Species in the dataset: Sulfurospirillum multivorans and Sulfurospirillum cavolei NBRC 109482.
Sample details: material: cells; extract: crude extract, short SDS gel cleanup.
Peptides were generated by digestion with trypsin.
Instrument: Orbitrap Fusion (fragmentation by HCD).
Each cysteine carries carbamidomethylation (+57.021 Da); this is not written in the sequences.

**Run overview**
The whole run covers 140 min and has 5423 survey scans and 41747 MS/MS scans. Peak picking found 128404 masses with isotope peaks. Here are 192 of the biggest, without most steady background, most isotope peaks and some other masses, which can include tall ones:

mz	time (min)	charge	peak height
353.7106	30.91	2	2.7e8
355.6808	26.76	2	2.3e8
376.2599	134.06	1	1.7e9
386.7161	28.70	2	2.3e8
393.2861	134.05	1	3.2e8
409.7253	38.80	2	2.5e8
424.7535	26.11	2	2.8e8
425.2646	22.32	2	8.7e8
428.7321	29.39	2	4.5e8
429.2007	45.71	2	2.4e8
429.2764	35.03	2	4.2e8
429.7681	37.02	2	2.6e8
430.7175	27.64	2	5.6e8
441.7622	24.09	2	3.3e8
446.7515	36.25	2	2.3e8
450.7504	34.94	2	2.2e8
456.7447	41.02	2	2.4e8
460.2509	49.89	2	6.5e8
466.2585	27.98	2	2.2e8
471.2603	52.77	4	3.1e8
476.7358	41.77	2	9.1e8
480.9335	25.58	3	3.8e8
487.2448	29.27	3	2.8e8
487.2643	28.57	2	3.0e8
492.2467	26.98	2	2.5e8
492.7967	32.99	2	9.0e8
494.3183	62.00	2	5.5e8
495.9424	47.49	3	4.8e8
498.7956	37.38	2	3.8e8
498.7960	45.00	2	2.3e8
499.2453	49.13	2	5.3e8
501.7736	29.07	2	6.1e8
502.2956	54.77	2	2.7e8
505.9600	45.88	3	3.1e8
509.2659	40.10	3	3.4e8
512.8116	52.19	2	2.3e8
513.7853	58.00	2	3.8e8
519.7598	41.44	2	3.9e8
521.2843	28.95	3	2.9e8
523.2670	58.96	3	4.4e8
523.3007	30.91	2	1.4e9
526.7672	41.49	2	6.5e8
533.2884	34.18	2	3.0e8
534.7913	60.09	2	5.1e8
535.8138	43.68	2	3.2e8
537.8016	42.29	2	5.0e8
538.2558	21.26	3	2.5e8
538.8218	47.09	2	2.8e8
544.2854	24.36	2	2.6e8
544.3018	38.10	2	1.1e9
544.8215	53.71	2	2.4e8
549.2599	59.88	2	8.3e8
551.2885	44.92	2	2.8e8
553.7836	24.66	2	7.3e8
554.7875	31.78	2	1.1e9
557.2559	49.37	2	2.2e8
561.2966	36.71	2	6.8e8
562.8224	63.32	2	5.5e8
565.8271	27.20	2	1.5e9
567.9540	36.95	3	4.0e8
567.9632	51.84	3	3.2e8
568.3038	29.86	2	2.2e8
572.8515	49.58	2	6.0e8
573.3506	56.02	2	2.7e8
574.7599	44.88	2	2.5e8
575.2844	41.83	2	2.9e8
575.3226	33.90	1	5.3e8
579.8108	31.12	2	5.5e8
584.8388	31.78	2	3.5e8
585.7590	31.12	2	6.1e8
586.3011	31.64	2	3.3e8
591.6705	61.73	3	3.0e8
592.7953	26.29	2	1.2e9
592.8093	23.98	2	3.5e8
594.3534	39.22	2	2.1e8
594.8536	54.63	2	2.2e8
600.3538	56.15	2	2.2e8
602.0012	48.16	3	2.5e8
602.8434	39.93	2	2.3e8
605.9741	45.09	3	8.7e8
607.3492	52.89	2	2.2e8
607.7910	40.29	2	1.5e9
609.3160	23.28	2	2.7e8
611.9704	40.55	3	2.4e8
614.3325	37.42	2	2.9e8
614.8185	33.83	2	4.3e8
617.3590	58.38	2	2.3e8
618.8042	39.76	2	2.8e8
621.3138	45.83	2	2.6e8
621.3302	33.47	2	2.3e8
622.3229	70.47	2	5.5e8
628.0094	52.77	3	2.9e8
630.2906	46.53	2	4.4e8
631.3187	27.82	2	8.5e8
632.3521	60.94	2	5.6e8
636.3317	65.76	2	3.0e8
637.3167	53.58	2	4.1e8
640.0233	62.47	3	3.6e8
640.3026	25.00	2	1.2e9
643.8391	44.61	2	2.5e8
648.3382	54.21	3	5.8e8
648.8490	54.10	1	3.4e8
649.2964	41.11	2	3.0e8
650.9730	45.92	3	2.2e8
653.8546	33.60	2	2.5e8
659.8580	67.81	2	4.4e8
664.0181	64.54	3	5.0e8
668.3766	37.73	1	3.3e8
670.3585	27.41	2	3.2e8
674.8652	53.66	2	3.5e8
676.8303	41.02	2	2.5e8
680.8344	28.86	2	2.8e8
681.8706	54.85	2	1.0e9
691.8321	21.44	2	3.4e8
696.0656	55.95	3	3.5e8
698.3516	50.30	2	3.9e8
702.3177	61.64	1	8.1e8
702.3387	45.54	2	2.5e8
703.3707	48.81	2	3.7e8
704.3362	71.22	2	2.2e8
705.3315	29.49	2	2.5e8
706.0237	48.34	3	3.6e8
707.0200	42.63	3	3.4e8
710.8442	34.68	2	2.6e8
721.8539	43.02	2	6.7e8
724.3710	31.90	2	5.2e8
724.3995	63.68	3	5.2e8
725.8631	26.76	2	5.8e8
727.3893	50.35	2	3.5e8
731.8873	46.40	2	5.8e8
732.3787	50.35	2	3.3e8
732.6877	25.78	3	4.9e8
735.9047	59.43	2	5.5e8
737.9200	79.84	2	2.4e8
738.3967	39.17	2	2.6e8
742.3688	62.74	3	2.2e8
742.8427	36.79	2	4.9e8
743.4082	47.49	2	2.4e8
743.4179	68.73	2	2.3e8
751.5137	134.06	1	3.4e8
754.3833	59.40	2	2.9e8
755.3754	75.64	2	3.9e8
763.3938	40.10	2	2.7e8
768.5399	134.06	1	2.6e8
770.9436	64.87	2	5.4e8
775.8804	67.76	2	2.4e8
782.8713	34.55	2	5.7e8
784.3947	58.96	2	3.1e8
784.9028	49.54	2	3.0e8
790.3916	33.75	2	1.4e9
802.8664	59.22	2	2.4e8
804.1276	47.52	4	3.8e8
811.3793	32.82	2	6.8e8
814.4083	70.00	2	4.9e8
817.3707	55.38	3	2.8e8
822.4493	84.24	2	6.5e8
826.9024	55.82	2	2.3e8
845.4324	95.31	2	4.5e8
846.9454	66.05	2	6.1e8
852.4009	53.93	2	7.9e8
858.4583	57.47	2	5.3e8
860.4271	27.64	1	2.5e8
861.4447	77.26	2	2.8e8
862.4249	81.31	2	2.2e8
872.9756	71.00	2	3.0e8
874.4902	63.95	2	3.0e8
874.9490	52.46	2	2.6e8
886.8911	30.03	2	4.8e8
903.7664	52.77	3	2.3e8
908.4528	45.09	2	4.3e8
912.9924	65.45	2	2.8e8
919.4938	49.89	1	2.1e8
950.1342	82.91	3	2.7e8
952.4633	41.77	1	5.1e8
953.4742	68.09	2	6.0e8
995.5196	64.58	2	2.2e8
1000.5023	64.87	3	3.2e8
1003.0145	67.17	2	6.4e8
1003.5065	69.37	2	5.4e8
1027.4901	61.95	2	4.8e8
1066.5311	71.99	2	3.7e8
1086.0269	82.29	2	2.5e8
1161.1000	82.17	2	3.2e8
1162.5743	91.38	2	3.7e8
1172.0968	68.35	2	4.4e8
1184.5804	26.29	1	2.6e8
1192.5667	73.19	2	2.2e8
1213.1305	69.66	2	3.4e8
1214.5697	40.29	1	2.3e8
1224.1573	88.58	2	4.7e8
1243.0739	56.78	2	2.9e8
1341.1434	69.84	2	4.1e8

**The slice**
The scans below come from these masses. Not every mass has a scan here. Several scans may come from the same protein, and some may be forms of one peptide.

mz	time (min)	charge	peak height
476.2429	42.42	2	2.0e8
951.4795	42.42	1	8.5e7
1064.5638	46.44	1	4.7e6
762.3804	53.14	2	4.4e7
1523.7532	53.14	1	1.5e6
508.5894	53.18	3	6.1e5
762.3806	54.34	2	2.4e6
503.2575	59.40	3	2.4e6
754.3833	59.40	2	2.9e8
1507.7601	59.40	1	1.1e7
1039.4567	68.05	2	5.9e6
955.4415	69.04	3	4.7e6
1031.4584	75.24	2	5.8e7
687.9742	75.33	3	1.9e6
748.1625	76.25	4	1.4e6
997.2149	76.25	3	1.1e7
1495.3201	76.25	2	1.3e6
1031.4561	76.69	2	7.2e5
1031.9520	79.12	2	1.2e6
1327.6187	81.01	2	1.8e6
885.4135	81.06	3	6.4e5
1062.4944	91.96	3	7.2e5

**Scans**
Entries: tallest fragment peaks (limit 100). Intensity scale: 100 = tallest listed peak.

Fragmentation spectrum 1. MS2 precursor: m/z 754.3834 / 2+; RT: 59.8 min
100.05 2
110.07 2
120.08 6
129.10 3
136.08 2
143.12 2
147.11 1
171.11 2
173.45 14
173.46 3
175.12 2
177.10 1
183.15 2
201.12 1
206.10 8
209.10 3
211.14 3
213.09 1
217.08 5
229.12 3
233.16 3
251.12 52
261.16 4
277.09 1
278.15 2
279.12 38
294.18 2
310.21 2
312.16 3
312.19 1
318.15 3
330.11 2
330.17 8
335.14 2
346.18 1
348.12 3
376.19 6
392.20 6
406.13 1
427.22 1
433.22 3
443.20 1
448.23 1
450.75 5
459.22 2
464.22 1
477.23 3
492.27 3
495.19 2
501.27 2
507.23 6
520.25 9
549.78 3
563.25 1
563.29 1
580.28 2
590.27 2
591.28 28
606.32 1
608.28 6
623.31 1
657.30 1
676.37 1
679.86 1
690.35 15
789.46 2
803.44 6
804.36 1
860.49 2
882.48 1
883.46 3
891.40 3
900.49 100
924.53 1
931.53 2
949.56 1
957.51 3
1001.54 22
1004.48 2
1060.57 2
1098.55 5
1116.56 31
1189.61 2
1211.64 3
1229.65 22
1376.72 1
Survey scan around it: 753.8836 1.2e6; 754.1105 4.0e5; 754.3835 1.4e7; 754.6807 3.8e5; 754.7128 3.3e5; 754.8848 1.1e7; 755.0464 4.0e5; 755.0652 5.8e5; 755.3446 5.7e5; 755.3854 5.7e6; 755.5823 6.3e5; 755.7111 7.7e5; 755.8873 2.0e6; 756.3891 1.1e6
Top hit: MFLDTPLVASSGNR (very strong)
Source protein: Outer membrane porin (SMUL_0636, A0AA86AJX8)
Matched peaks:
immonium F	120.08
internal VA-CO	143.12
internal VA	171.11
y1	175.12
internal PL-CO	183.15
internal LD-CO	201.12
internal PL	211.14
internal DT	217.08
internal LD	229.12
internal FL-CO	233.16
a2	251.12
internal FL	261.16
b2	279.12
internal TPL-H2O	294.18
internal PLV	310.21
internal LDT-H2O	312.16
internal TPL	312.19
internal LDT	330.17
y3	346.18
internal FLD	376.19
b3	392.20
internal LDTP	427.22
y4	433.22
y9^2	450.75
internal FLDT	477.23
y10-H2O^2	492.27
y10^2	501.27
b4	507.23
y5	520.25
y11-H2O^2	549.78
a5	580.28
b5-H2O	590.27
y6	591.28
y12-H2O^2	606.32
b5	608.28
y13-H2O^2	679.86
y7	690.35
y8	803.44
y9-H2O	882.48
y9-NH3	883.46
y9	900.49
y10	1001.54
y11-H2O	1098.55
y11	1116.56
y12-H2O	1211.64
y12	1229.65
y13	1376.72

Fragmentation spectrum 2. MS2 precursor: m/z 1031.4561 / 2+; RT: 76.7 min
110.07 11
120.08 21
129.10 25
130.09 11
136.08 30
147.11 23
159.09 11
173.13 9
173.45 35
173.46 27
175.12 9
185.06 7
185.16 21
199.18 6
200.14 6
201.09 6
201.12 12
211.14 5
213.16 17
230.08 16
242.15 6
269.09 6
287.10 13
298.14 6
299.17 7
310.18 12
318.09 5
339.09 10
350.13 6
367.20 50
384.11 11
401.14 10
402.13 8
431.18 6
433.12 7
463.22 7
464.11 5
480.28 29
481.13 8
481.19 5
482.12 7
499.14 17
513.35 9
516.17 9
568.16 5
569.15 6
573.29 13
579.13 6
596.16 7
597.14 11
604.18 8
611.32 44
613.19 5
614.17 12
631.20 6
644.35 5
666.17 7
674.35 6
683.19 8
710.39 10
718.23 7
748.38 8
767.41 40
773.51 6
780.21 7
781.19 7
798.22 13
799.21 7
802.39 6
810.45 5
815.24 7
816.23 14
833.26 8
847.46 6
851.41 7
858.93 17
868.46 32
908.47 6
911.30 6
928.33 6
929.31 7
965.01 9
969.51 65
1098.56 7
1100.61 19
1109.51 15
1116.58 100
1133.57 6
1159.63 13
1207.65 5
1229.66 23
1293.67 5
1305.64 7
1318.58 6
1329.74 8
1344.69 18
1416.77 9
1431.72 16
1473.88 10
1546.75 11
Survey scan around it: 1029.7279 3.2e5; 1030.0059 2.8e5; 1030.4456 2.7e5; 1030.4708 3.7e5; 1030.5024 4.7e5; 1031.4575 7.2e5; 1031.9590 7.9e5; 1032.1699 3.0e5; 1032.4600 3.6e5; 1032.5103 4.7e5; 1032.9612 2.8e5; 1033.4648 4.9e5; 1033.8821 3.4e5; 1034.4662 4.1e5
Top hit: DNGNDDSDIFTTGVMLGYK (very strong)
Source protein: Outer membrane porin (SMUL_0636, A0AA86AJX8)
Matched peaks:
immonium F	120.08
y1-H2O	129.10
y1-NH3	130.09
immonium Y	136.08
y1	147.11
b2	230.08
b3-H2O	269.09
b3	287.10
y2	310.18
internal DDS	318.09
y3	367.20
b4-NH3	384.11
b4	401.14
internal GNDD	402.13
internal DSDI	431.18
internal DDSD	433.12
internal SDIF	463.22
y4	480.28
b5-NH3	499.14
b5	516.17
y5	611.32
b6-H2O	613.19
b6-NH3	614.17
b6	631.20
y6	710.39
b7	718.23
y7	767.41
b8-H2O	815.24
b8-NH3	816.23
b8	833.26
y8	868.46
b9-H2O	928.33
b9-NH3	929.31
y9	969.51
y10-H2O	1098.56
y10	1116.58
y11	1229.66
y12	1344.69
y13	1431.72
y14	1546.75

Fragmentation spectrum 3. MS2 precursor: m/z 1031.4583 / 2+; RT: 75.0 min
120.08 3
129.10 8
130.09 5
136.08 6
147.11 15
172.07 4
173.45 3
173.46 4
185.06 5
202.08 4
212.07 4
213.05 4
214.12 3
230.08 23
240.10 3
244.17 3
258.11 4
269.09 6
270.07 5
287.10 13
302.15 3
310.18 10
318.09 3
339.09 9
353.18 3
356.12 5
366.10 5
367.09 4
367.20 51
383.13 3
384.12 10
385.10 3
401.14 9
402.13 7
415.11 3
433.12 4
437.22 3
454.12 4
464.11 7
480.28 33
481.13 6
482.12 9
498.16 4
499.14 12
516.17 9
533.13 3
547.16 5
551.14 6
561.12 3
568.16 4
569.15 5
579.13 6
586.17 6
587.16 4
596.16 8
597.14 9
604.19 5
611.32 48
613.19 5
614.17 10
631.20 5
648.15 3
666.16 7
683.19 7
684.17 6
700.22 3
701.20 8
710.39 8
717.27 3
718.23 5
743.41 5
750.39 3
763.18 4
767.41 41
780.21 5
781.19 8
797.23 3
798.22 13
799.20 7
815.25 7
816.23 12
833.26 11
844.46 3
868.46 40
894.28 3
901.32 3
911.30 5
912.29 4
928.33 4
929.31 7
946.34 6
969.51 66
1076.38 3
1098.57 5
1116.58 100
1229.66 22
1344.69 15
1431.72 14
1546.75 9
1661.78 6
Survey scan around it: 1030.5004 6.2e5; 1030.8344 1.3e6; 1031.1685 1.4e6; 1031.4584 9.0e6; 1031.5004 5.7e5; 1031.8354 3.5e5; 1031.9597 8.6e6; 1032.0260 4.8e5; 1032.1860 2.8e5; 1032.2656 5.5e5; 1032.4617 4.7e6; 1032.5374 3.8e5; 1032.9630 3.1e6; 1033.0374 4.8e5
Same precursor as scan 2, but 2 min earlier. Recurring here: scan 2's y7, y8, y9, y10, y11, y12, y13 and y14.
Top hit: DNGNDDSDIFTTGVMLGYK (very strong)
Source protein: Outer membrane porin (SMUL_0636, A0AA86AJX8)
Matched peaks:
immonium F	120.08
y1-H2O	129.10
y1-NH3	130.09
immonium Y	136.08
y1	147.11
internal NG	172.07
a2	202.08
b2-H2O	212.07
b2-NH3	213.05
b2	230.08
b3-H2O	269.09
b3-NH3	270.07
b3	287.10
internal MLG	302.15
y2	310.18
internal DDS	318.09
y3	367.20
b4-H2O	383.13
b4-NH3	384.12
b4	401.14
internal GNDD	402.13
internal DDSD	433.12
y4	480.28
b5-H2O	498.16
b5-NH3	499.14
b5	516.17
y5	611.32
b6-H2O	613.19
b6-NH3	614.17
b6	631.20
b7-H2O	700.22
b7-NH3	701.20
y6	710.39
b7	718.23
y7-NH3	750.39
y7	767.41
b8-H2O	815.25
b8-NH3	816.23
b8	833.26
y8	868.46
b9-H2O	928.33
b9-NH3	929.31
b9	946.34
y9	969.51
b10-NH3	1076.38
y10-H2O	1098.57
y10	1116.58
y11	1229.66
y12	1344.69
y13	1431.72
y14	1546.75
y15	1661.78

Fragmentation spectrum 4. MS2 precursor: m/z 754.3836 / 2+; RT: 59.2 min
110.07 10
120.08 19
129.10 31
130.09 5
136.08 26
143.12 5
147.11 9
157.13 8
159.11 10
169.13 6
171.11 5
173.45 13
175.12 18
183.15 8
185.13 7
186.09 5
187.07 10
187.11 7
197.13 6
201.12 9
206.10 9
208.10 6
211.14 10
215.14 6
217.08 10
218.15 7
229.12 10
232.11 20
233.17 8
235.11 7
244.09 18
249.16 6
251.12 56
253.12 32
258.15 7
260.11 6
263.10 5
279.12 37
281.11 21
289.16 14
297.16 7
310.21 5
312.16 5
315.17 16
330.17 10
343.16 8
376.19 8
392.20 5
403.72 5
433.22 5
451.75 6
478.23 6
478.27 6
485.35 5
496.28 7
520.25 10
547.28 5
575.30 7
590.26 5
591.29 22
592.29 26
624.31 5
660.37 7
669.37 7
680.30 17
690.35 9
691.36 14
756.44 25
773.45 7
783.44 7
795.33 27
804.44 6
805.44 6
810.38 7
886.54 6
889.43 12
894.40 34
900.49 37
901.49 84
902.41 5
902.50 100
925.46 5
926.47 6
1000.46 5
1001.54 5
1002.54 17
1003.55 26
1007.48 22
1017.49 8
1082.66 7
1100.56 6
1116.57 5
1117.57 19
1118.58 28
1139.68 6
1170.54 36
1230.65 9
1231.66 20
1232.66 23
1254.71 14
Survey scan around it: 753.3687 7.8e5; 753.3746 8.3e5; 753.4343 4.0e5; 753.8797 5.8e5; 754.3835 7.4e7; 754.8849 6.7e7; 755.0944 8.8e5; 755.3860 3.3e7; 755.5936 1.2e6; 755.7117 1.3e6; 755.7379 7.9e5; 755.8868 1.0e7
The same precursor as scan 1. Recurring here: that scan's y1, y4, y5, y6, y7, y9, y10 and y11.
Top hit: MFLDTPLVASSGNR (very strong)
Source protein: Outer membrane porin (SMUL_0636, A0AA86AJX8)
Matched peaks:
immonium F	120.08
y1	175.12
a2	251.12
b2	279.12
y2	289.16
b3	392.20
y4	433.22
y5	520.25
b5-H2O	590.26
y6	591.29
y7	690.35
y9	900.49
y10	1001.54
y11	1116.57

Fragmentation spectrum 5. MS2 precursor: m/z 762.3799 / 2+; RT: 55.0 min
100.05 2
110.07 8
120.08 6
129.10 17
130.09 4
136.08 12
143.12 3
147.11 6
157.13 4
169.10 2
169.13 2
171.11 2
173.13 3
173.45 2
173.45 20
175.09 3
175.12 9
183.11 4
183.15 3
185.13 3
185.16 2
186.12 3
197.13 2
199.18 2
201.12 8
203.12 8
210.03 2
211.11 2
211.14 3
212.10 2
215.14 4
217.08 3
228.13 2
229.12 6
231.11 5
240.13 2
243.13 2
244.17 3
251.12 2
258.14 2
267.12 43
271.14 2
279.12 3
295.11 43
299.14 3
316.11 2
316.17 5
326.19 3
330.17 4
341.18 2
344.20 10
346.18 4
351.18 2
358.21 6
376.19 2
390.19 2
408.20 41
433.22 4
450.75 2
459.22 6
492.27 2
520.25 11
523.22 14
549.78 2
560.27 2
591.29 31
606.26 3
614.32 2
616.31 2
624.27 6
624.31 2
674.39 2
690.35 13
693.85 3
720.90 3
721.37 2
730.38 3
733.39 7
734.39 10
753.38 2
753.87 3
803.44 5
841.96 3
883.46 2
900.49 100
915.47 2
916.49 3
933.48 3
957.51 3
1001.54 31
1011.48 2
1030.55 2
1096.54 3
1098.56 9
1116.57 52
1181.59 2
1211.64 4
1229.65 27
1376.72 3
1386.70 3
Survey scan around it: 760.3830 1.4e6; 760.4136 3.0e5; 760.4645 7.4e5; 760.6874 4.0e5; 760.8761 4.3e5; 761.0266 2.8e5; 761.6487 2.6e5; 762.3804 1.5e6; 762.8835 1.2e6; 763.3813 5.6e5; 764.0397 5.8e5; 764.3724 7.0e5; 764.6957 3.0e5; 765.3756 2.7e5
Compared with scan 4, the neutral mass is about 15.99 Da heavier. Shared peaks include scan 4's y1, y4, y5, y6, y7, y9, y10 and y11. Moved by the same mass: that scan's b2 to 295.11, b3 to 408.20.
Top hit: M[Oxidation]FLDTPLVASSGNR (very strong)
Source protein: Outer membrane porin (SMUL_0636, A0AA86AJX8)
Matched peaks:
immonium F	120.08
internal VA-CO	143.12
internal VA	171.11
y1	175.12
internal PL-CO	183.15
internal LD-CO	201.12
internal PL	211.14
internal DT	217.08
internal LD	229.12
b2-CH4SO	231.11
internal VAS-H2O	240.13
internal VAS	258.14
a2	267.12
b2	295.11
internal LDT	330.17
b3-CH4SO	344.20
y3	346.18
internal FLD	376.19
b3-H2O	390.19
b3	408.20
y4	433.22
y9^2	450.75
b4-CH4SO	459.22
y10-H2O^2	492.27
y5	520.25
b4	523.22
y11-H2O^2	549.78
b5-CH4SO	560.27
y6	591.29
b5-H2O	606.26
b5	624.27
y7	690.35
parent-CH4SO^2	730.38
parent-H2O^2	753.38
parent-NH3^2	753.87
y8	803.44
y9-NH3	883.46
y9	900.49
b8-H2O	915.47
b8	933.48
y10	1001.54
y11-H2O	1098.56
y11	1116.57
y12-H2O	1211.64
y12	1229.65
y13	1376.72

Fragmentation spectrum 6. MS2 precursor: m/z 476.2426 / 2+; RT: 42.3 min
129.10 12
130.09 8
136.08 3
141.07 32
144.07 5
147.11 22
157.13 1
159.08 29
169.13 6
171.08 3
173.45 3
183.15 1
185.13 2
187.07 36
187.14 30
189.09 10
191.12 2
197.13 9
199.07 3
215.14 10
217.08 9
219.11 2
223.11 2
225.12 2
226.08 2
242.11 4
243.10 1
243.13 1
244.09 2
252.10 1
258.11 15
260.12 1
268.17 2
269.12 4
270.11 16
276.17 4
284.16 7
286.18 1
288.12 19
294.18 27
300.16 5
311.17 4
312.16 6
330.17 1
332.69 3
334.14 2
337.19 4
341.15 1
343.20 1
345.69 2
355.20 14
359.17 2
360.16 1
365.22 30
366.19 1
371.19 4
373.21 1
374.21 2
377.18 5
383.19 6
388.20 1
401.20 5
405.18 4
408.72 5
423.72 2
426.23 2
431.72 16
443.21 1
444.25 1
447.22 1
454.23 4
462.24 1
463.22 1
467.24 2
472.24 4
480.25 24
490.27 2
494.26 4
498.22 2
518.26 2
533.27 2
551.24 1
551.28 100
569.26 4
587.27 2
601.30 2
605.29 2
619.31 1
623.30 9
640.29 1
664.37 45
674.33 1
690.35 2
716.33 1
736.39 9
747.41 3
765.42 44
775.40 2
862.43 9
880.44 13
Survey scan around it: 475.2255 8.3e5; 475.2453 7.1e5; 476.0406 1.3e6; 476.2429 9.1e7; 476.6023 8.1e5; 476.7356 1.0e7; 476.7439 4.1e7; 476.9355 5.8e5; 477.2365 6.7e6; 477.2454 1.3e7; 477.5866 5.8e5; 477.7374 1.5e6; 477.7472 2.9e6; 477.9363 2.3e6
Top hit: ADTLADAFK (very strong)
Source protein: Outer membrane porin (SMUL_0636, A0AA86AJX8)
Matched peaks:
y1-H2O	129.10
y1-NH3	130.09
y1	147.11
internal LA-CO	157.13
a2	159.08
internal LA	185.13
b2	187.07
internal TL-CO	187.14
internal DT-CO	189.09
internal AF-CO	191.12
internal TL-H2O	197.13
internal DT-H2O	199.07
internal TL	215.14
internal DT	217.08
internal AF	219.11
internal ADA	258.11
a3	260.12
internal TLA-H2O	268.17
b3-H2O	270.11
y2-H2O	276.17
internal TLA	286.18
b3	288.12
y2	294.18
internal LAD	300.16
internal DTL-H2O	312.16
internal DTL	330.17
y6^2	332.69
internal DAF	334.14
y3	365.22
internal LADA	371.19
a4	373.21
y7-H2O^2	374.21
b4-H2O	383.19
b4	401.20
internal ADAF	405.18
y8-H2O^2	431.72
a5	444.25
b5-H2O	454.23
y4-H2O	462.24
y4-NH3	463.22
parent-H2O^2	467.24
b5	472.24
y4	480.25
y5-H2O	533.27
y5	551.28
b6-H2O	569.26
b6	587.27
b7-H2O	640.29
y6	664.37
y7-H2O	747.41
y7	765.42
y8-H2O	862.43
y8	880.44

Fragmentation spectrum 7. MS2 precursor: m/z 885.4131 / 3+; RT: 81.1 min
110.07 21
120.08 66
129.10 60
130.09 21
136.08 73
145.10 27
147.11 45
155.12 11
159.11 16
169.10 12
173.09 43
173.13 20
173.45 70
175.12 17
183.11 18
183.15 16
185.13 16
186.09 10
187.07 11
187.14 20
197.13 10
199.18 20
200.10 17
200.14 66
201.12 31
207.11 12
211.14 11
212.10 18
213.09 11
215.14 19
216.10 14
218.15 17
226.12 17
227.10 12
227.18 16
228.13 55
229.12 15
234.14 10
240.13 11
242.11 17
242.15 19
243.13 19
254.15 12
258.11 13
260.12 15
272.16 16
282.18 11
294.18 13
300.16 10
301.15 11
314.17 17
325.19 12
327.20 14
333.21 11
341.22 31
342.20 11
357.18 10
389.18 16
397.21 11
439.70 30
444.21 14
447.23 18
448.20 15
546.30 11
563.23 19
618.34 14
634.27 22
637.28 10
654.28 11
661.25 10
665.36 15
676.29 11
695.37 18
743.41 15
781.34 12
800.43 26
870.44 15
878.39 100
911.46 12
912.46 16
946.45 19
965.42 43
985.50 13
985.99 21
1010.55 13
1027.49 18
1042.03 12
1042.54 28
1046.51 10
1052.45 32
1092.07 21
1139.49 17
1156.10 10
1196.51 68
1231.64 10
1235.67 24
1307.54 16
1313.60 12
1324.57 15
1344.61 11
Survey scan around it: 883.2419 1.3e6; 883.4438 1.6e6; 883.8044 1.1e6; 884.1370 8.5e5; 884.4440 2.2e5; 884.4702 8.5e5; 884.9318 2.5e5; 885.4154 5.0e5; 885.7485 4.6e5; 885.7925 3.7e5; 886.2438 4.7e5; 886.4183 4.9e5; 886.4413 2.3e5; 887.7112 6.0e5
Top hit: TASFYGFTLGLTAQGSSSPFADDDAK (very strong)
Source protein: Outer membrane porin (SMUL_0636, A0AA86AJX8)
Matched peaks:
immonium F	120.08
y1-H2O	129.10
y1-NH3	130.09
immonium Y	136.08
a2	145.10
y1	147.11
b2	173.09
y2-H2O	200.14
y2-NH3	201.12
y2	218.15
b3-H2O	242.11
internal TLG-H2O	254.15
b3	260.12
internal TLG	272.16
internal TAQ	301.15
b4-H2O	389.18
y8^2	439.70
y4	448.20
y5	563.23
y6	634.27
internal PFADDD	661.25
y7	781.34
y8	878.39
y9	965.42
b10-H2O	1027.49
y10	1052.45
y11	1139.49
y12	1196.51
y13-NH3	1307.54
y13	1324.57

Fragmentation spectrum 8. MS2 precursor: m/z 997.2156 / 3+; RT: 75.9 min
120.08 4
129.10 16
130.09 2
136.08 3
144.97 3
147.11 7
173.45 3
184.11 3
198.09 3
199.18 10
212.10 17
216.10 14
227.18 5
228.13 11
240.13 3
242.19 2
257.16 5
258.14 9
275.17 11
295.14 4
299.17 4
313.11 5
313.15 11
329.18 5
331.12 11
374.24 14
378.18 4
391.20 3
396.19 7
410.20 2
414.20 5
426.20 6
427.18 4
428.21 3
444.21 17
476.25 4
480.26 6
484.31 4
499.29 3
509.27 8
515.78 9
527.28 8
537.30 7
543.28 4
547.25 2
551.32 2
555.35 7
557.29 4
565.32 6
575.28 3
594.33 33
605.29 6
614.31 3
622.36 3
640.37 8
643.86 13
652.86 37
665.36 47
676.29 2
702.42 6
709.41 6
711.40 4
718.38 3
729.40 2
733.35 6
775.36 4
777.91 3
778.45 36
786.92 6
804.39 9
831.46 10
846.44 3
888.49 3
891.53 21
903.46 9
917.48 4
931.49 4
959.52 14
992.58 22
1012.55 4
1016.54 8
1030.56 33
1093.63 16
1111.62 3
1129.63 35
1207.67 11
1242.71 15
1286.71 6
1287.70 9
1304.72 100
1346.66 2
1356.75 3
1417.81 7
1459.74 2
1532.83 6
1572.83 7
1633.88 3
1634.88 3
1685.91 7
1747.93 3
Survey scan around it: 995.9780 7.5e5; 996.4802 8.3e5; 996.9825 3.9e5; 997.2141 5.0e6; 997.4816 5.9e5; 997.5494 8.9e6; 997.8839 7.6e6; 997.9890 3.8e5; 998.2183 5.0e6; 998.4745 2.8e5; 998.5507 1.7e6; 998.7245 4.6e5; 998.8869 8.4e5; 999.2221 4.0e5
Top hit: IIKEAFEGAAVINTDLPNTTLIAGYVQK (very strong)
Source protein: Outer membrane porin (SMUL_0636, A0AA86AJX8)
Matched peaks:
immonium F	120.08
y1-H2O	129.10
y1-NH3	130.09
immonium Y	136.08
y1	147.11
internal PN-CO	184.11
internal NT-H2O	198.09
a2	199.18
internal PN	212.10
internal NT	216.10
b2	227.18
internal IN	228.13
internal IK	242.19
y2-H2O	257.16
y2-NH3	258.14
y2	275.17
internal PNT-H2O	295.14
internal GAAV	299.17
internal NTD-H2O	313.11
internal PNT	313.15
internal KEA	329.18
internal NTD	331.12
y3	374.24
internal YVQ	391.20
internal PNTT	414.20
internal INTD	444.21
internal KEAF	476.25
b9^2	480.26
b4	484.31
b10^2	515.78
internal PNTTL	527.28
y4	537.30
b5	555.35
b11^2	565.32
y5	594.33
internal PNTTLI	640.37
y12-H2O^2	643.86
y12^2	652.86
y6	665.36
b6	702.42
y13^2	709.41
b14^2	729.40
b15-H2O^2	777.91
y7	778.45
b15^2	786.92
b7	831.46
b8	888.49
y8	891.53
b9	959.52
y9	992.58
b10-H2O	1012.55
b10	1030.56
y10	1093.63
b11-H2O	1111.62
b11	1129.63
y11	1207.67
b12	1242.71
y12-H2O	1286.71
y12-NH3	1287.70
y12	1304.72
b13	1356.75
y13	1417.81
y14	1532.83
b15	1572.83
y15	1633.88
y15 M+1	1634.88
b16	1685.91
y16	1747.93

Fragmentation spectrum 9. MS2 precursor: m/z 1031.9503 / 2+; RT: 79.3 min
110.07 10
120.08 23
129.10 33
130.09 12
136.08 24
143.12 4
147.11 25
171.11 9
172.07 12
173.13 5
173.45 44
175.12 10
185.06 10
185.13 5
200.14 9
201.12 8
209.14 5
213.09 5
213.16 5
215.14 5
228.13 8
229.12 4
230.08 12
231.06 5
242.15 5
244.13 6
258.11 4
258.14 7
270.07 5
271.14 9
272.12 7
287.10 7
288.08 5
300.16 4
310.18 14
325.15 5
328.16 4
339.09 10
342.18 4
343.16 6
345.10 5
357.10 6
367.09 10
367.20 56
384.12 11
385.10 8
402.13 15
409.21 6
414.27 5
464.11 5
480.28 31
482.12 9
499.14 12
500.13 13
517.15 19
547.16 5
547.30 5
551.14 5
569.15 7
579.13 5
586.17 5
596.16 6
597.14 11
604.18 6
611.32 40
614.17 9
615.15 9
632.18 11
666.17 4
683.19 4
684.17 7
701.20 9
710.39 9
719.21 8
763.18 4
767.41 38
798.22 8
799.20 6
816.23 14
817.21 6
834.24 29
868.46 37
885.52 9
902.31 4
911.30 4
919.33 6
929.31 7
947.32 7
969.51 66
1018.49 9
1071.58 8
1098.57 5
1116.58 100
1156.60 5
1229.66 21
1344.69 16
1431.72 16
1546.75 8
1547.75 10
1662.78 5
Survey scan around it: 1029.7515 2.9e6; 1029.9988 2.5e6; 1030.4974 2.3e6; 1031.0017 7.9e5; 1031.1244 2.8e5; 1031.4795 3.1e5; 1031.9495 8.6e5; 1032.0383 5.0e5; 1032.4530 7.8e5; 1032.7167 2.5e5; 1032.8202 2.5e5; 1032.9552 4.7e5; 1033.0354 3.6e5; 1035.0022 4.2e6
Against scan 3, this peptide measures about 0.98 Da heavier. The peaks in common include that scan's y7, y8, y9, y10, y11, y12, y13 and y14. Moved by the same mass: scan 3's b2 to 231.06, b3 to 288.08, b4 to 402.13, b5 to 517.15, b6 to 632.18.
Top hit: DN[Deamidated]GNDDSDIFTTGVMLGYK (strong); DNGN[Deamidated]DDSDIFTTGVMLGYK (very weak)
The doubt is over which residue is modified.
Source protein: Outer membrane porin (SMUL_0636, A0AA86AJX8)
Matched peaks (top candidate):
immonium F	120.08
y1-H2O	129.10
y1-NH3	130.09
immonium Y	136.08
internal LG-CO	143.12
y1	147.11
internal LG	171.11
internal GN	172.07
internal DI-CO	201.12
internal DI	229.12
internal ND	230.08
b2	231.06
internal TGV	258.14
b3-H2O	270.07
internal N[Deamidated]GN	287.10
b3	288.08
y2	310.18
internal NDD	345.10
y3	367.20
b4-H2O	384.12
b4-NH3	385.10
b4	402.13
y4	480.28
b5-H2O	499.14
b5-NH3	500.13
b5	517.15
a6	604.18
y5	611.32
b6-H2O	614.17
b6-NH3	615.15
b6	632.18
b7-H2O	701.20
y6	710.39
b7	719.21
y7	767.41
b8-H2O	816.23
b8-NH3	817.21
b8	834.24
y8	868.46
a9	919.33
b9-H2O	929.31
b9	947.32
y9	969.51
y10-H2O	1098.57
y10	1116.58
y11	1229.66
y12	1344.69
y13	1431.72
y14	1546.75
y14 M+1	1547.75

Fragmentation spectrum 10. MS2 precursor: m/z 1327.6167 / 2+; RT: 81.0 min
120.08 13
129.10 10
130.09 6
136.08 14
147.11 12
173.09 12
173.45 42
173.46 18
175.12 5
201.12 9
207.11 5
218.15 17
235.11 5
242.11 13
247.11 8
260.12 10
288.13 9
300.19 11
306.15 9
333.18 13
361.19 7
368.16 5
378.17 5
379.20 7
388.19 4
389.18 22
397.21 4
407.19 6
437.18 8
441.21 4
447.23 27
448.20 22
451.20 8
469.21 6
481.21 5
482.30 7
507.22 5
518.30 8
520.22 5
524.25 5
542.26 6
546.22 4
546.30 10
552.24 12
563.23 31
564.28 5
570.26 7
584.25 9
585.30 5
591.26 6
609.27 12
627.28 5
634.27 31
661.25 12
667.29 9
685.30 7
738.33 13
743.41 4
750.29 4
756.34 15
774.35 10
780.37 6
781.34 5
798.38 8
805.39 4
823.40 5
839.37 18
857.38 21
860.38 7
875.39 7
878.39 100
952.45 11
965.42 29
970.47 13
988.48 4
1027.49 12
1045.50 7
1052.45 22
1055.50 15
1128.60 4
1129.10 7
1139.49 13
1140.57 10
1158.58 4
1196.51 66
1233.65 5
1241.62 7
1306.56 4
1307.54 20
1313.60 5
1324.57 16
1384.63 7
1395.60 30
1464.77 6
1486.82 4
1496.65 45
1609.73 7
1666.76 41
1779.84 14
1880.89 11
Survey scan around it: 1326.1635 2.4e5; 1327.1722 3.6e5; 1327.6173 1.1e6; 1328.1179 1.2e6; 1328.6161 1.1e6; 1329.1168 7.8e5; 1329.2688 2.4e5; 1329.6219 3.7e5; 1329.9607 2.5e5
The same neutral mass as scan 7, in a different charge state and at about the same time. Shared peaks include that scan's y6, y7, y8, y9, y10, y11, y12 and y13.
Top hit: TASFYGFTLGLTAQGSSSPFADDDAK (very strong)
Source protein: Outer membrane porin (SMUL_0636, A0AA86AJX8)
Matched peaks:
immonium F	120.08
y1-H2O	129.10
y1-NH3	130.09
immonium Y	136.08
y1	147.11
b2	173.09
y2-NH3	201.12
internal SF-CO	207.11
y2	218.15
internal SF	235.11
b3-H2O	242.11
b3	260.12
internal ASF-H2O	288.13
internal ASF	306.15
y3	333.18
internal FYG	368.16
a4	379.20
b4-H2O	389.18
b4	407.19
y4	448.20
internal ASFY	469.21
a5	542.26
internal PFADD	546.22
b5-H2O	552.24
y5	563.23
b5	570.26
b6-H2O	609.27
b6	627.28
y6	634.27
internal PFADDD	661.25
b7-H2O	756.34
b7	774.35
y7	781.34
b8-H2O	857.38
y8-H2O	860.38
b8	875.39
y8	878.39
y9	965.42
b9-H2O	970.47
b9	988.48
b10-H2O	1027.49
b10	1045.50
y10	1052.45
y11	1139.49
b11-H2O	1140.57
b11	1158.58
y12	1196.51
b12-H2O	1241.62
y13-H2O	1306.56
y13-NH3	1307.54
y13	1324.57
y14	1395.60
y15	1496.65
y16	1609.73
y17	1666.76
y18	1779.84
y19	1880.89

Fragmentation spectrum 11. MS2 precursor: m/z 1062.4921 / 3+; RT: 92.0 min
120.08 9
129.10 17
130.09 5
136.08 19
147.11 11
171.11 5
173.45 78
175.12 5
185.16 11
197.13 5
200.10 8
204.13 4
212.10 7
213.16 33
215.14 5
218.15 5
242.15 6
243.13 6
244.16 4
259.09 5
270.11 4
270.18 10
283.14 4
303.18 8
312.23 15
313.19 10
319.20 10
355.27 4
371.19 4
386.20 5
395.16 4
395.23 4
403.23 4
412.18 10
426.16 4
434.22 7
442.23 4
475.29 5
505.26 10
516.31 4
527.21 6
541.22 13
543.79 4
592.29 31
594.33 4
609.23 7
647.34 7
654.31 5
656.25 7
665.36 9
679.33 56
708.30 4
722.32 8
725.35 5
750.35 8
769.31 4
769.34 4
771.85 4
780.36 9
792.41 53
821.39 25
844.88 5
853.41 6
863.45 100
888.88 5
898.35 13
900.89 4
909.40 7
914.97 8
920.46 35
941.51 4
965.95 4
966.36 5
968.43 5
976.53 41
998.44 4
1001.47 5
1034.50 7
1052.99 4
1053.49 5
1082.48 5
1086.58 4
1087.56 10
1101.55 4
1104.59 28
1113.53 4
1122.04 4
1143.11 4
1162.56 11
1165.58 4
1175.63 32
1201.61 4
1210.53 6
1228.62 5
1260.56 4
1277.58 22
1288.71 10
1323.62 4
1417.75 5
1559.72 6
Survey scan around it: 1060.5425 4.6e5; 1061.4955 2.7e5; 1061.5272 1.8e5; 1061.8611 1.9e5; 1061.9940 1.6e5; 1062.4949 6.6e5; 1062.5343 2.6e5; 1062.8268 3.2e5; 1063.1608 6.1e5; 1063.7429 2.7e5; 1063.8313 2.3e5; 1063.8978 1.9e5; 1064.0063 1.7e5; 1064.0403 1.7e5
Top hit: GENGNTASFVSDMYGSGAVLSEAYIAYNIGK (weak)
Source protein: Outer membrane porin (SMUL_0636, A0AA86AJX8), if the peptide is right
Matched peaks:
immonium F	120.08
y1-H2O	129.10
y1-NH3	130.09
immonium Y	136.08
y1	147.11
y2	204.13
y5	594.33
y6	665.36
y8	941.51
y11	1228.62

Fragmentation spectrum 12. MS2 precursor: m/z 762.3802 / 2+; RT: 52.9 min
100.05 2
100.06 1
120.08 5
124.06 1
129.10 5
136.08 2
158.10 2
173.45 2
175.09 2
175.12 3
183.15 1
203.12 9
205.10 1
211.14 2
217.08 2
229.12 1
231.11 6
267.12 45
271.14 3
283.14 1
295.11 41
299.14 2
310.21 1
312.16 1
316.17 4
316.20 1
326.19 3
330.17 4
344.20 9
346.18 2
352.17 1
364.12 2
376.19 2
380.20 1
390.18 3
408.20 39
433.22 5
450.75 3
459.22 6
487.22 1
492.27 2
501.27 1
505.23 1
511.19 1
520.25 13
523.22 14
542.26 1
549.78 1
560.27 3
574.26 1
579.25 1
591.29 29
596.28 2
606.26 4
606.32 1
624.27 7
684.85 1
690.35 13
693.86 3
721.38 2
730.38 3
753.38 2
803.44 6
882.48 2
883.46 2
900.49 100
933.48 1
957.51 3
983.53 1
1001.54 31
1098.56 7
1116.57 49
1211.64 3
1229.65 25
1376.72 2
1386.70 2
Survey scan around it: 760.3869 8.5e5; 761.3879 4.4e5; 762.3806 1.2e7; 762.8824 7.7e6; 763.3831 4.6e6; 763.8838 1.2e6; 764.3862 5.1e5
The same precursor as scan 5, but 2 min earlier. The peaks in common include scan 5's y7, y8, y9, y9^2, y10, y11, y12 and y13.
Top hit: M[Oxidation]FLDTPLVASSGNR (very strong)
Source protein: Outer membrane porin (SMUL_0636, A0AA86AJX8)
Matched peaks:
immonium F	120.08
y1	175.12
internal PL-CO	183.15
internal PL	211.14
internal DT	217.08
internal LD	229.12
b2-CH4SO	231.11
a2	267.12
b2	295.11
internal PLV	310.21
internal LDT-H2O	312.16
internal LDT	330.17
b3-CH4SO	344.20
y3	346.18
internal FLD	376.19
a3	380.20
b3-H2O	390.18
b3	408.20
y4	433.22
y9^2	450.75
b4-CH4SO	459.22
y10-H2O^2	492.27
y10^2	501.27
y5	520.25
b4	523.22
y11-H2O^2	549.78
b5-CH4SO	560.27
y6-NH3	574.26
y6	591.29
a5	596.28
b5-H2O	606.26
y12-H2O^2	606.32
b5	624.27
y7	690.35
parent-CH4SO^2	730.38
parent-H2O^2	753.38
y8	803.44
y9-H2O	882.48
y9-NH3	883.46
y9	900.49
b8	933.48
y10-H2O	983.53
y10	1001.54
y11-H2O	1098.56
y11	1116.57
y12-H2O	1211.64
y12	1229.65
y13	1376.72

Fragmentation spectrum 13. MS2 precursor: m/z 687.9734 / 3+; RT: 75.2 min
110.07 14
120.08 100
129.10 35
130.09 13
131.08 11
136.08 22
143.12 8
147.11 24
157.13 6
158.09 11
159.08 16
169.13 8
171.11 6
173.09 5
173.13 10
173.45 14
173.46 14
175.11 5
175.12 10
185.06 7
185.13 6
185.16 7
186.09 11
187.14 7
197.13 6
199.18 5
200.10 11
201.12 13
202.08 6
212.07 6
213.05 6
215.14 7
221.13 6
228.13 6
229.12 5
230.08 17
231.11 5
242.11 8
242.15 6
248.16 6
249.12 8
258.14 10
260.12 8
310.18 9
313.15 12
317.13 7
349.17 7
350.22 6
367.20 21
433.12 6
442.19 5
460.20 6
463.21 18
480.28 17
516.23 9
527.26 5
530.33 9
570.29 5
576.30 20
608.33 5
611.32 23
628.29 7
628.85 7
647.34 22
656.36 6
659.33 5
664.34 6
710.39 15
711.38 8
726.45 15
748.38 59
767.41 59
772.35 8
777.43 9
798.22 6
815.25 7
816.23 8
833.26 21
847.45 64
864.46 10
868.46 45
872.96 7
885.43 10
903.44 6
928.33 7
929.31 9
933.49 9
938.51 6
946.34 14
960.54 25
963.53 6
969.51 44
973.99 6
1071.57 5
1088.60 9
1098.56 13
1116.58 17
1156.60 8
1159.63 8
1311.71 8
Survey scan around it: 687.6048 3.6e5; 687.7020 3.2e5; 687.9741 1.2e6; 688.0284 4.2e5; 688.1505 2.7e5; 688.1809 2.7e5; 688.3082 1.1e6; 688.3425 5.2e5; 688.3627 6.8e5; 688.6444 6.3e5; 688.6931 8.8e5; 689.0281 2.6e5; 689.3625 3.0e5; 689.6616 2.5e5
Same neutral mass as scan 2, in a different charge state, but 2 min earlier. The peaks in common include that scan's y3, y4, y5, y6, y7, y8, y9 and y10.
Top hit: DNGNDDSDIFTTGVMLGYK (very strong)
Source protein: Outer membrane porin (SMUL_0636, A0AA86AJX8)
Matched peaks:
immonium F	120.08
y1-H2O	129.10
y1-NH3	130.09
immonium Y	136.08
internal LG-CO	143.12
y1	147.11
internal LG	171.11
internal DI-CO	201.12
a2	202.08
b2-H2O	212.07
b2-NH3	213.05
internal FT-CO	221.13
internal DI	229.12
b2	230.08
internal FT-H2O	231.11
internal FT	249.12
internal TGV	258.14
y2	310.18
y3	367.20
internal DDSD	433.12
y4	480.28
y5	611.32
y6	710.39
y7	767.41
b8-H2O	815.25
b8-NH3	816.23
b8	833.26
y8	868.46
b9-H2O	928.33
b9-NH3	929.31
b9	946.34
y9	969.51
y10-H2O	1098.56
y10	1116.58
Further peaks fit a co-eluting peptide: SATAESVSGLAQIVTAINSDK (3+), giving b2 159.08, b3 260.12, y3 349.17, b5 460.20, y4 463.21, y5 576.30, y6 647.34, y7 748.38, y8 847.45, b10 903.44, y9 960.54, y10 1088.60, y11 1159.63

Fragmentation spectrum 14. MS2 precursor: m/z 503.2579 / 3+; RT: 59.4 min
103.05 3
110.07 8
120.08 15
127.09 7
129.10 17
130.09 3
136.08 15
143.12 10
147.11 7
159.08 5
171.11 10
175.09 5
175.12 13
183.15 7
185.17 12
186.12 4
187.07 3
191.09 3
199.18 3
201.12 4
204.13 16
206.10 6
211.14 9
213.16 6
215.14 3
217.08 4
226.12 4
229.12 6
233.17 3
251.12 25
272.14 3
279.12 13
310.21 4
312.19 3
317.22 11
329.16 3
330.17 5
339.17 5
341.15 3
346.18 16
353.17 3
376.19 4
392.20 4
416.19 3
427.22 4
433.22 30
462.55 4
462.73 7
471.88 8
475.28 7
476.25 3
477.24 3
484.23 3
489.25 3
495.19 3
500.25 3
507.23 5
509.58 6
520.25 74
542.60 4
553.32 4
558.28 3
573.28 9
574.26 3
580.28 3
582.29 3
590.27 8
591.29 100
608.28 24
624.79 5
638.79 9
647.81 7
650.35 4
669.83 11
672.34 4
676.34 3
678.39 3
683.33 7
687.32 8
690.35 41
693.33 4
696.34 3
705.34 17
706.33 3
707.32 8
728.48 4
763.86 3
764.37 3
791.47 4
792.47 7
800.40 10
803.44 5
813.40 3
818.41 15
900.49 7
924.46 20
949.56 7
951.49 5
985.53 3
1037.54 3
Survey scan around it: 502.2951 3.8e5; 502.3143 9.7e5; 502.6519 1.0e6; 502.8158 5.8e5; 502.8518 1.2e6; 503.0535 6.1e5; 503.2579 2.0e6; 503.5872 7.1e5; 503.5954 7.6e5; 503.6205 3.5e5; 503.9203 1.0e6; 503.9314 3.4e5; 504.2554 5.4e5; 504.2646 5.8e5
The same neutral mass as scan 1, in a different charge state and at about the same time. Recurring here: scan 1's y1, y3, y4, y5, y6, y7, y8 and y9.
Top hit: MFLDTPLVASSGNR (very strong)
Source protein: Outer membrane porin (SMUL_0636, A0AA86AJX8)
Matched peaks:
immonium F	120.08
internal VA-CO	143.12
internal AS	159.08
internal VA	171.11
y1	175.12
internal PL-CO	183.15
internal LV-CO	185.17
internal LD-CO	201.12
internal PL	211.14
internal LV	213.16
internal DT	217.08
internal LD	229.12
a2	251.12
y2-NH3	272.14
b2	279.12
internal PLV	310.21
internal TPL	312.19
y3-NH3	329.16
internal LDT	330.17
y3	346.18
internal FLD	376.19
b3	392.20
y4-NH3	416.19
internal LDTP	427.22
y4	433.22
internal FLDT	477.24
b4	507.23
y5	520.25
y6-H2O	573.28
y6-NH3	574.26
a5	580.28
b5-H2O	590.27
y6	591.29
b5	608.28
y7-H2O	672.34
b6-H2O	687.32
y7	690.35
b7-H2O	800.40
y8	803.44
b7	818.41
y9	900.49

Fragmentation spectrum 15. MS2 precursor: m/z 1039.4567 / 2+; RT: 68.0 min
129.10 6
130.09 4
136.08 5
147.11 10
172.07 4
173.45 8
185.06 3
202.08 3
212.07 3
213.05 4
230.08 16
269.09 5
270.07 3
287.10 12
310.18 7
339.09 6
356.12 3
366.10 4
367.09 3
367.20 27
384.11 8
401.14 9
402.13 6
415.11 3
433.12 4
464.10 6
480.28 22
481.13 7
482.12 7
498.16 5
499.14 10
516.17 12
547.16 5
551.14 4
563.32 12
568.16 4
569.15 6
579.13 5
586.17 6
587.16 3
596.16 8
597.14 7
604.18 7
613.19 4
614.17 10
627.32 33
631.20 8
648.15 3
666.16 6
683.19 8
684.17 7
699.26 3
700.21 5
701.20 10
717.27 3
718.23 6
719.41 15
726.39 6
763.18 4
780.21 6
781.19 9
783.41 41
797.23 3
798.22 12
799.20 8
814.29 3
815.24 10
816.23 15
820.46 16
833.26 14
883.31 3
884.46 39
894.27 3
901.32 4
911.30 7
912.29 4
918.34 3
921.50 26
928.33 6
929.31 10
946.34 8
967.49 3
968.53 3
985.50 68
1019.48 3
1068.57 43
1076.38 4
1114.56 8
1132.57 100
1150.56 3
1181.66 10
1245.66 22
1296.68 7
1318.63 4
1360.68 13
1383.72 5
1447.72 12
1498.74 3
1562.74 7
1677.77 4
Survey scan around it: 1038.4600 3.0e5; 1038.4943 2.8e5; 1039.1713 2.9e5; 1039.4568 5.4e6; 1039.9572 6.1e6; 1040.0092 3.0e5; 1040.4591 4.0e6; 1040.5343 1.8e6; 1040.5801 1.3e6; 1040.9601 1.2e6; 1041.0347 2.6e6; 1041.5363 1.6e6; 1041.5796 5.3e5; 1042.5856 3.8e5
Relative to scan 3, the neutral mass is about 16.00 Da heavier. The peaks in common include scan 3's b6, b7, b8, b9, y1, y2, y3 and y4. Shifted by that mass: that scan's y5 to 627.32, y6 to 726.39, y7 to 783.41, y8 to 884.46, y9 to 985.50.
Top hit: DNGNDDSDIFTTGVM[Oxidation]LGYK (very strong)
Source protein: Outer membrane porin (SMUL_0636, A0AA86AJX8)
Matched peaks:
y1-H2O	129.10
y1-NH3	130.09
immonium Y	136.08
y1	147.11
internal NG	172.07
a2	202.08
b2-H2O	212.07
b2-NH3	213.05
b2	230.08
b3-H2O	269.09
b3-NH3	270.07
b3	287.10
y2	310.18
y3	367.20
b4-NH3	384.11
b4	401.14
internal GNDD	402.13
internal DDSD	433.12
y4	480.28
b5-H2O	498.16
b5-NH3	499.14
b5	516.17
y5-CH4SO	563.32
b6-H2O	613.19
b6-NH3	614.17
y5	627.32
b6	631.20
b7-H2O	700.21
b7-NH3	701.20
b7	718.23
y7-CH4SO	719.41
y6	726.39
y7	783.41
b8-H2O	815.24
b8-NH3	816.23
y8-CH4SO	820.46
b8	833.26
y8	884.46
a9	918.34
y9-CH4SO	921.50
b9-H2O	928.33
b9-NH3	929.31
b9	946.34
y9-H2O	967.49
y9	985.50
y10-CH4SO	1068.57
b10-NH3	1076.38
y10-H2O	1114.56
y10	1132.57
y11-CH4SO	1181.66
y11	1245.66
y12-CH4SO	1296.68
y12	1360.68
y13-CH4SO	1383.72
y13	1447.72
y14-CH4SO	1498.74
y14	1562.74
y15	1677.77

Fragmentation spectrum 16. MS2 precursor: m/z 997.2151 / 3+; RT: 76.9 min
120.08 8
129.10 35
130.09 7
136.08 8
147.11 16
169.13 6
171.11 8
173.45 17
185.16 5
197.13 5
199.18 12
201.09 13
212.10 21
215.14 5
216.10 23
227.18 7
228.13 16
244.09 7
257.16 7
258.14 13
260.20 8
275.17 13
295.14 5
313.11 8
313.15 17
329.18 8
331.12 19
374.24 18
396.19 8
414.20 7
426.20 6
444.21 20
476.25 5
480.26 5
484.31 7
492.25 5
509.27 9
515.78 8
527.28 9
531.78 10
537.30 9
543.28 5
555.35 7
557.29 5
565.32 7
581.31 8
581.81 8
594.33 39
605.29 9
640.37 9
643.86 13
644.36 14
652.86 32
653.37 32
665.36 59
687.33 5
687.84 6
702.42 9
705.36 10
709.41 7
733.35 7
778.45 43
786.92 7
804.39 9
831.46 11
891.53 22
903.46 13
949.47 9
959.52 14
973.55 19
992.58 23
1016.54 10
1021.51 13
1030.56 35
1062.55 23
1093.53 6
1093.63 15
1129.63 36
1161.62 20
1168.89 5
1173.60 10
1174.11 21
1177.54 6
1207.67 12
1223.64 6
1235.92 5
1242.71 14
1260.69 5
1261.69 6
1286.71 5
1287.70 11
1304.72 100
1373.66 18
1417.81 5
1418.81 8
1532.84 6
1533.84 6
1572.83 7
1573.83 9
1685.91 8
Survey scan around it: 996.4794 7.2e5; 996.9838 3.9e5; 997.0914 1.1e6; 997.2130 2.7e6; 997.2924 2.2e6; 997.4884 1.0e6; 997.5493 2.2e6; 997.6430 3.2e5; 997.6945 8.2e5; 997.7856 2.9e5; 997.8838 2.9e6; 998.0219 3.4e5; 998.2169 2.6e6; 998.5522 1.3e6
The same precursor as scan 8. Recurring here: scan 8's y9, y10, y11, y12, y12^2, y13, y13^2 and y14.
Top hit: IIKEAFEGAAVINTDLPNTTLIAGYVQK (very strong)
Source protein: Outer membrane porin (SMUL_0636, A0AA86AJX8)
Matched peaks:
immonium F	120.08
y1-H2O	129.10
y1-NH3	130.09
immonium Y	136.08
y1	147.11
b3-H2O^2	169.13
internal AV	171.11
internal TL-H2O	197.13
a2	199.18
internal EA	201.09
internal PN	212.10
internal TL	215.14
internal NT	216.10
b2	227.18
internal IN	228.13
y2-H2O	257.16
y2-NH3	258.14
y2	275.17
internal PNT-H2O	295.14
internal NTD-H2O	313.11
internal PNT	313.15
internal KEA	329.18
internal NTD	331.12
y3	374.24
internal PNTT	414.20
internal INTD	444.21
internal KEAF	476.25
b9^2	480.26
b4	484.31
b10^2	515.78
internal PNTTL	527.28
y4	537.30
b5	555.35
b11^2	565.32
y5	594.33
internal PNTTLI	640.37
y12-H2O^2	643.86
y12-NH3^2	644.36
y12^2	652.86
y12^2 M+1	653.37
y6	665.36
b6	702.42
y13^2	709.41
y7	778.45
b15^2	786.92
b7	831.46
y8	891.53
b9	959.52
y9	992.58
b10	1030.56
y10	1093.63
b11	1129.63
y11	1207.67
b12	1242.71
y12-H2O	1286.71
y12-NH3	1287.70
y12	1304.72
y13	1417.81
y13 M+1	1418.81
y14	1532.84
y14 M+1	1533.84
b15	1572.83
b15 M+1	1573.83
b16	1685.91

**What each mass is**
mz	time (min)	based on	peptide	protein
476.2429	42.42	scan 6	ADTLADAFK	Outer membrane porin (A0AA86AJX8)
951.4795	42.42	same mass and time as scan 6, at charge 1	ADTLADAFK	Outer membrane porin (A0AA86AJX8)
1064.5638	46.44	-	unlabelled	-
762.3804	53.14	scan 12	M[Oxidation]FLDTPLVASSGNR	Outer membrane porin (A0AA86AJX8)
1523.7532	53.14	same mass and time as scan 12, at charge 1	M[Oxidation]FLDTPLVASSGNR	Outer membrane porin (A0AA86AJX8)
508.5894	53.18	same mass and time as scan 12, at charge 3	M[Oxidation]FLDTPLVASSGNR	Outer membrane porin (A0AA86AJX8)
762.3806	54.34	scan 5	M[Oxidation]FLDTPLVASSGNR	Outer membrane porin (A0AA86AJX8)
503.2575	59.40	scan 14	MFLDTPLVASSGNR	Outer membrane porin (A0AA86AJX8)
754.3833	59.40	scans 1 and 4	MFLDTPLVASSGNR	Outer membrane porin (A0AA86AJX8)
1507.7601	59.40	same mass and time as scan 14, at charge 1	MFLDTPLVASSGNR	Outer membrane porin (A0AA86AJX8)
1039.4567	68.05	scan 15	DNGNDDSDIFTTGVM[Oxidation]LGYK	Outer membrane porin (A0AA86AJX8)
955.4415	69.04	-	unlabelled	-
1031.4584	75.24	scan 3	DNGNDDSDIFTTGVMLGYK	Outer membrane porin (A0AA86AJX8)
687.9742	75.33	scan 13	DNGNDDSDIFTTGVMLGYK	Outer membrane porin (A0AA86AJX8)
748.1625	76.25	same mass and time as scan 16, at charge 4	IIKEAFEGAAVINTDLPNTTLIAGYVQK	Outer membrane porin (A0AA86AJX8)
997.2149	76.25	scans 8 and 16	IIKEAFEGAAVINTDLPNTTLIAGYVQK	Outer membrane porin (A0AA86AJX8)
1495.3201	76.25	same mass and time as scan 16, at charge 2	IIKEAFEGAAVINTDLPNTTLIAGYVQK	Outer membrane porin (A0AA86AJX8)
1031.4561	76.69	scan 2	DNGNDDSDIFTTGVMLGYK	Outer membrane porin (A0AA86AJX8)
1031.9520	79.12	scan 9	DN[Deamidated]GNDDSDIFTTGVMLGYK (site uncertain)	Outer membrane porin (A0AA86AJX8)
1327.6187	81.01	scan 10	TASFYGFTLGLTAQGSSSPFADDDAK	Outer membrane porin (A0AA86AJX8)
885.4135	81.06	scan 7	TASFYGFTLGLTAQGSSSPFADDDAK	Outer membrane porin (A0AA86AJX8)
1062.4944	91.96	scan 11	GENGNTASFVSDMYGSGAVLSEAYIAYNIGK (only a guess)	Outer membrane porin (A0AA86AJX8), if the peptide is right

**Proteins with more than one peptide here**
- Scans 1, 2, 3, 4, 5, 6, 7, 8, 9, 10, 12, 13, 14, 15 and 16: 5 peptides of Outer membrane porin (SMUL_0636, A0AA86AJX8). These scans cover residues 23-31, 47-91 and 130-171 of its 428 residues. Scan 11 may belong here too.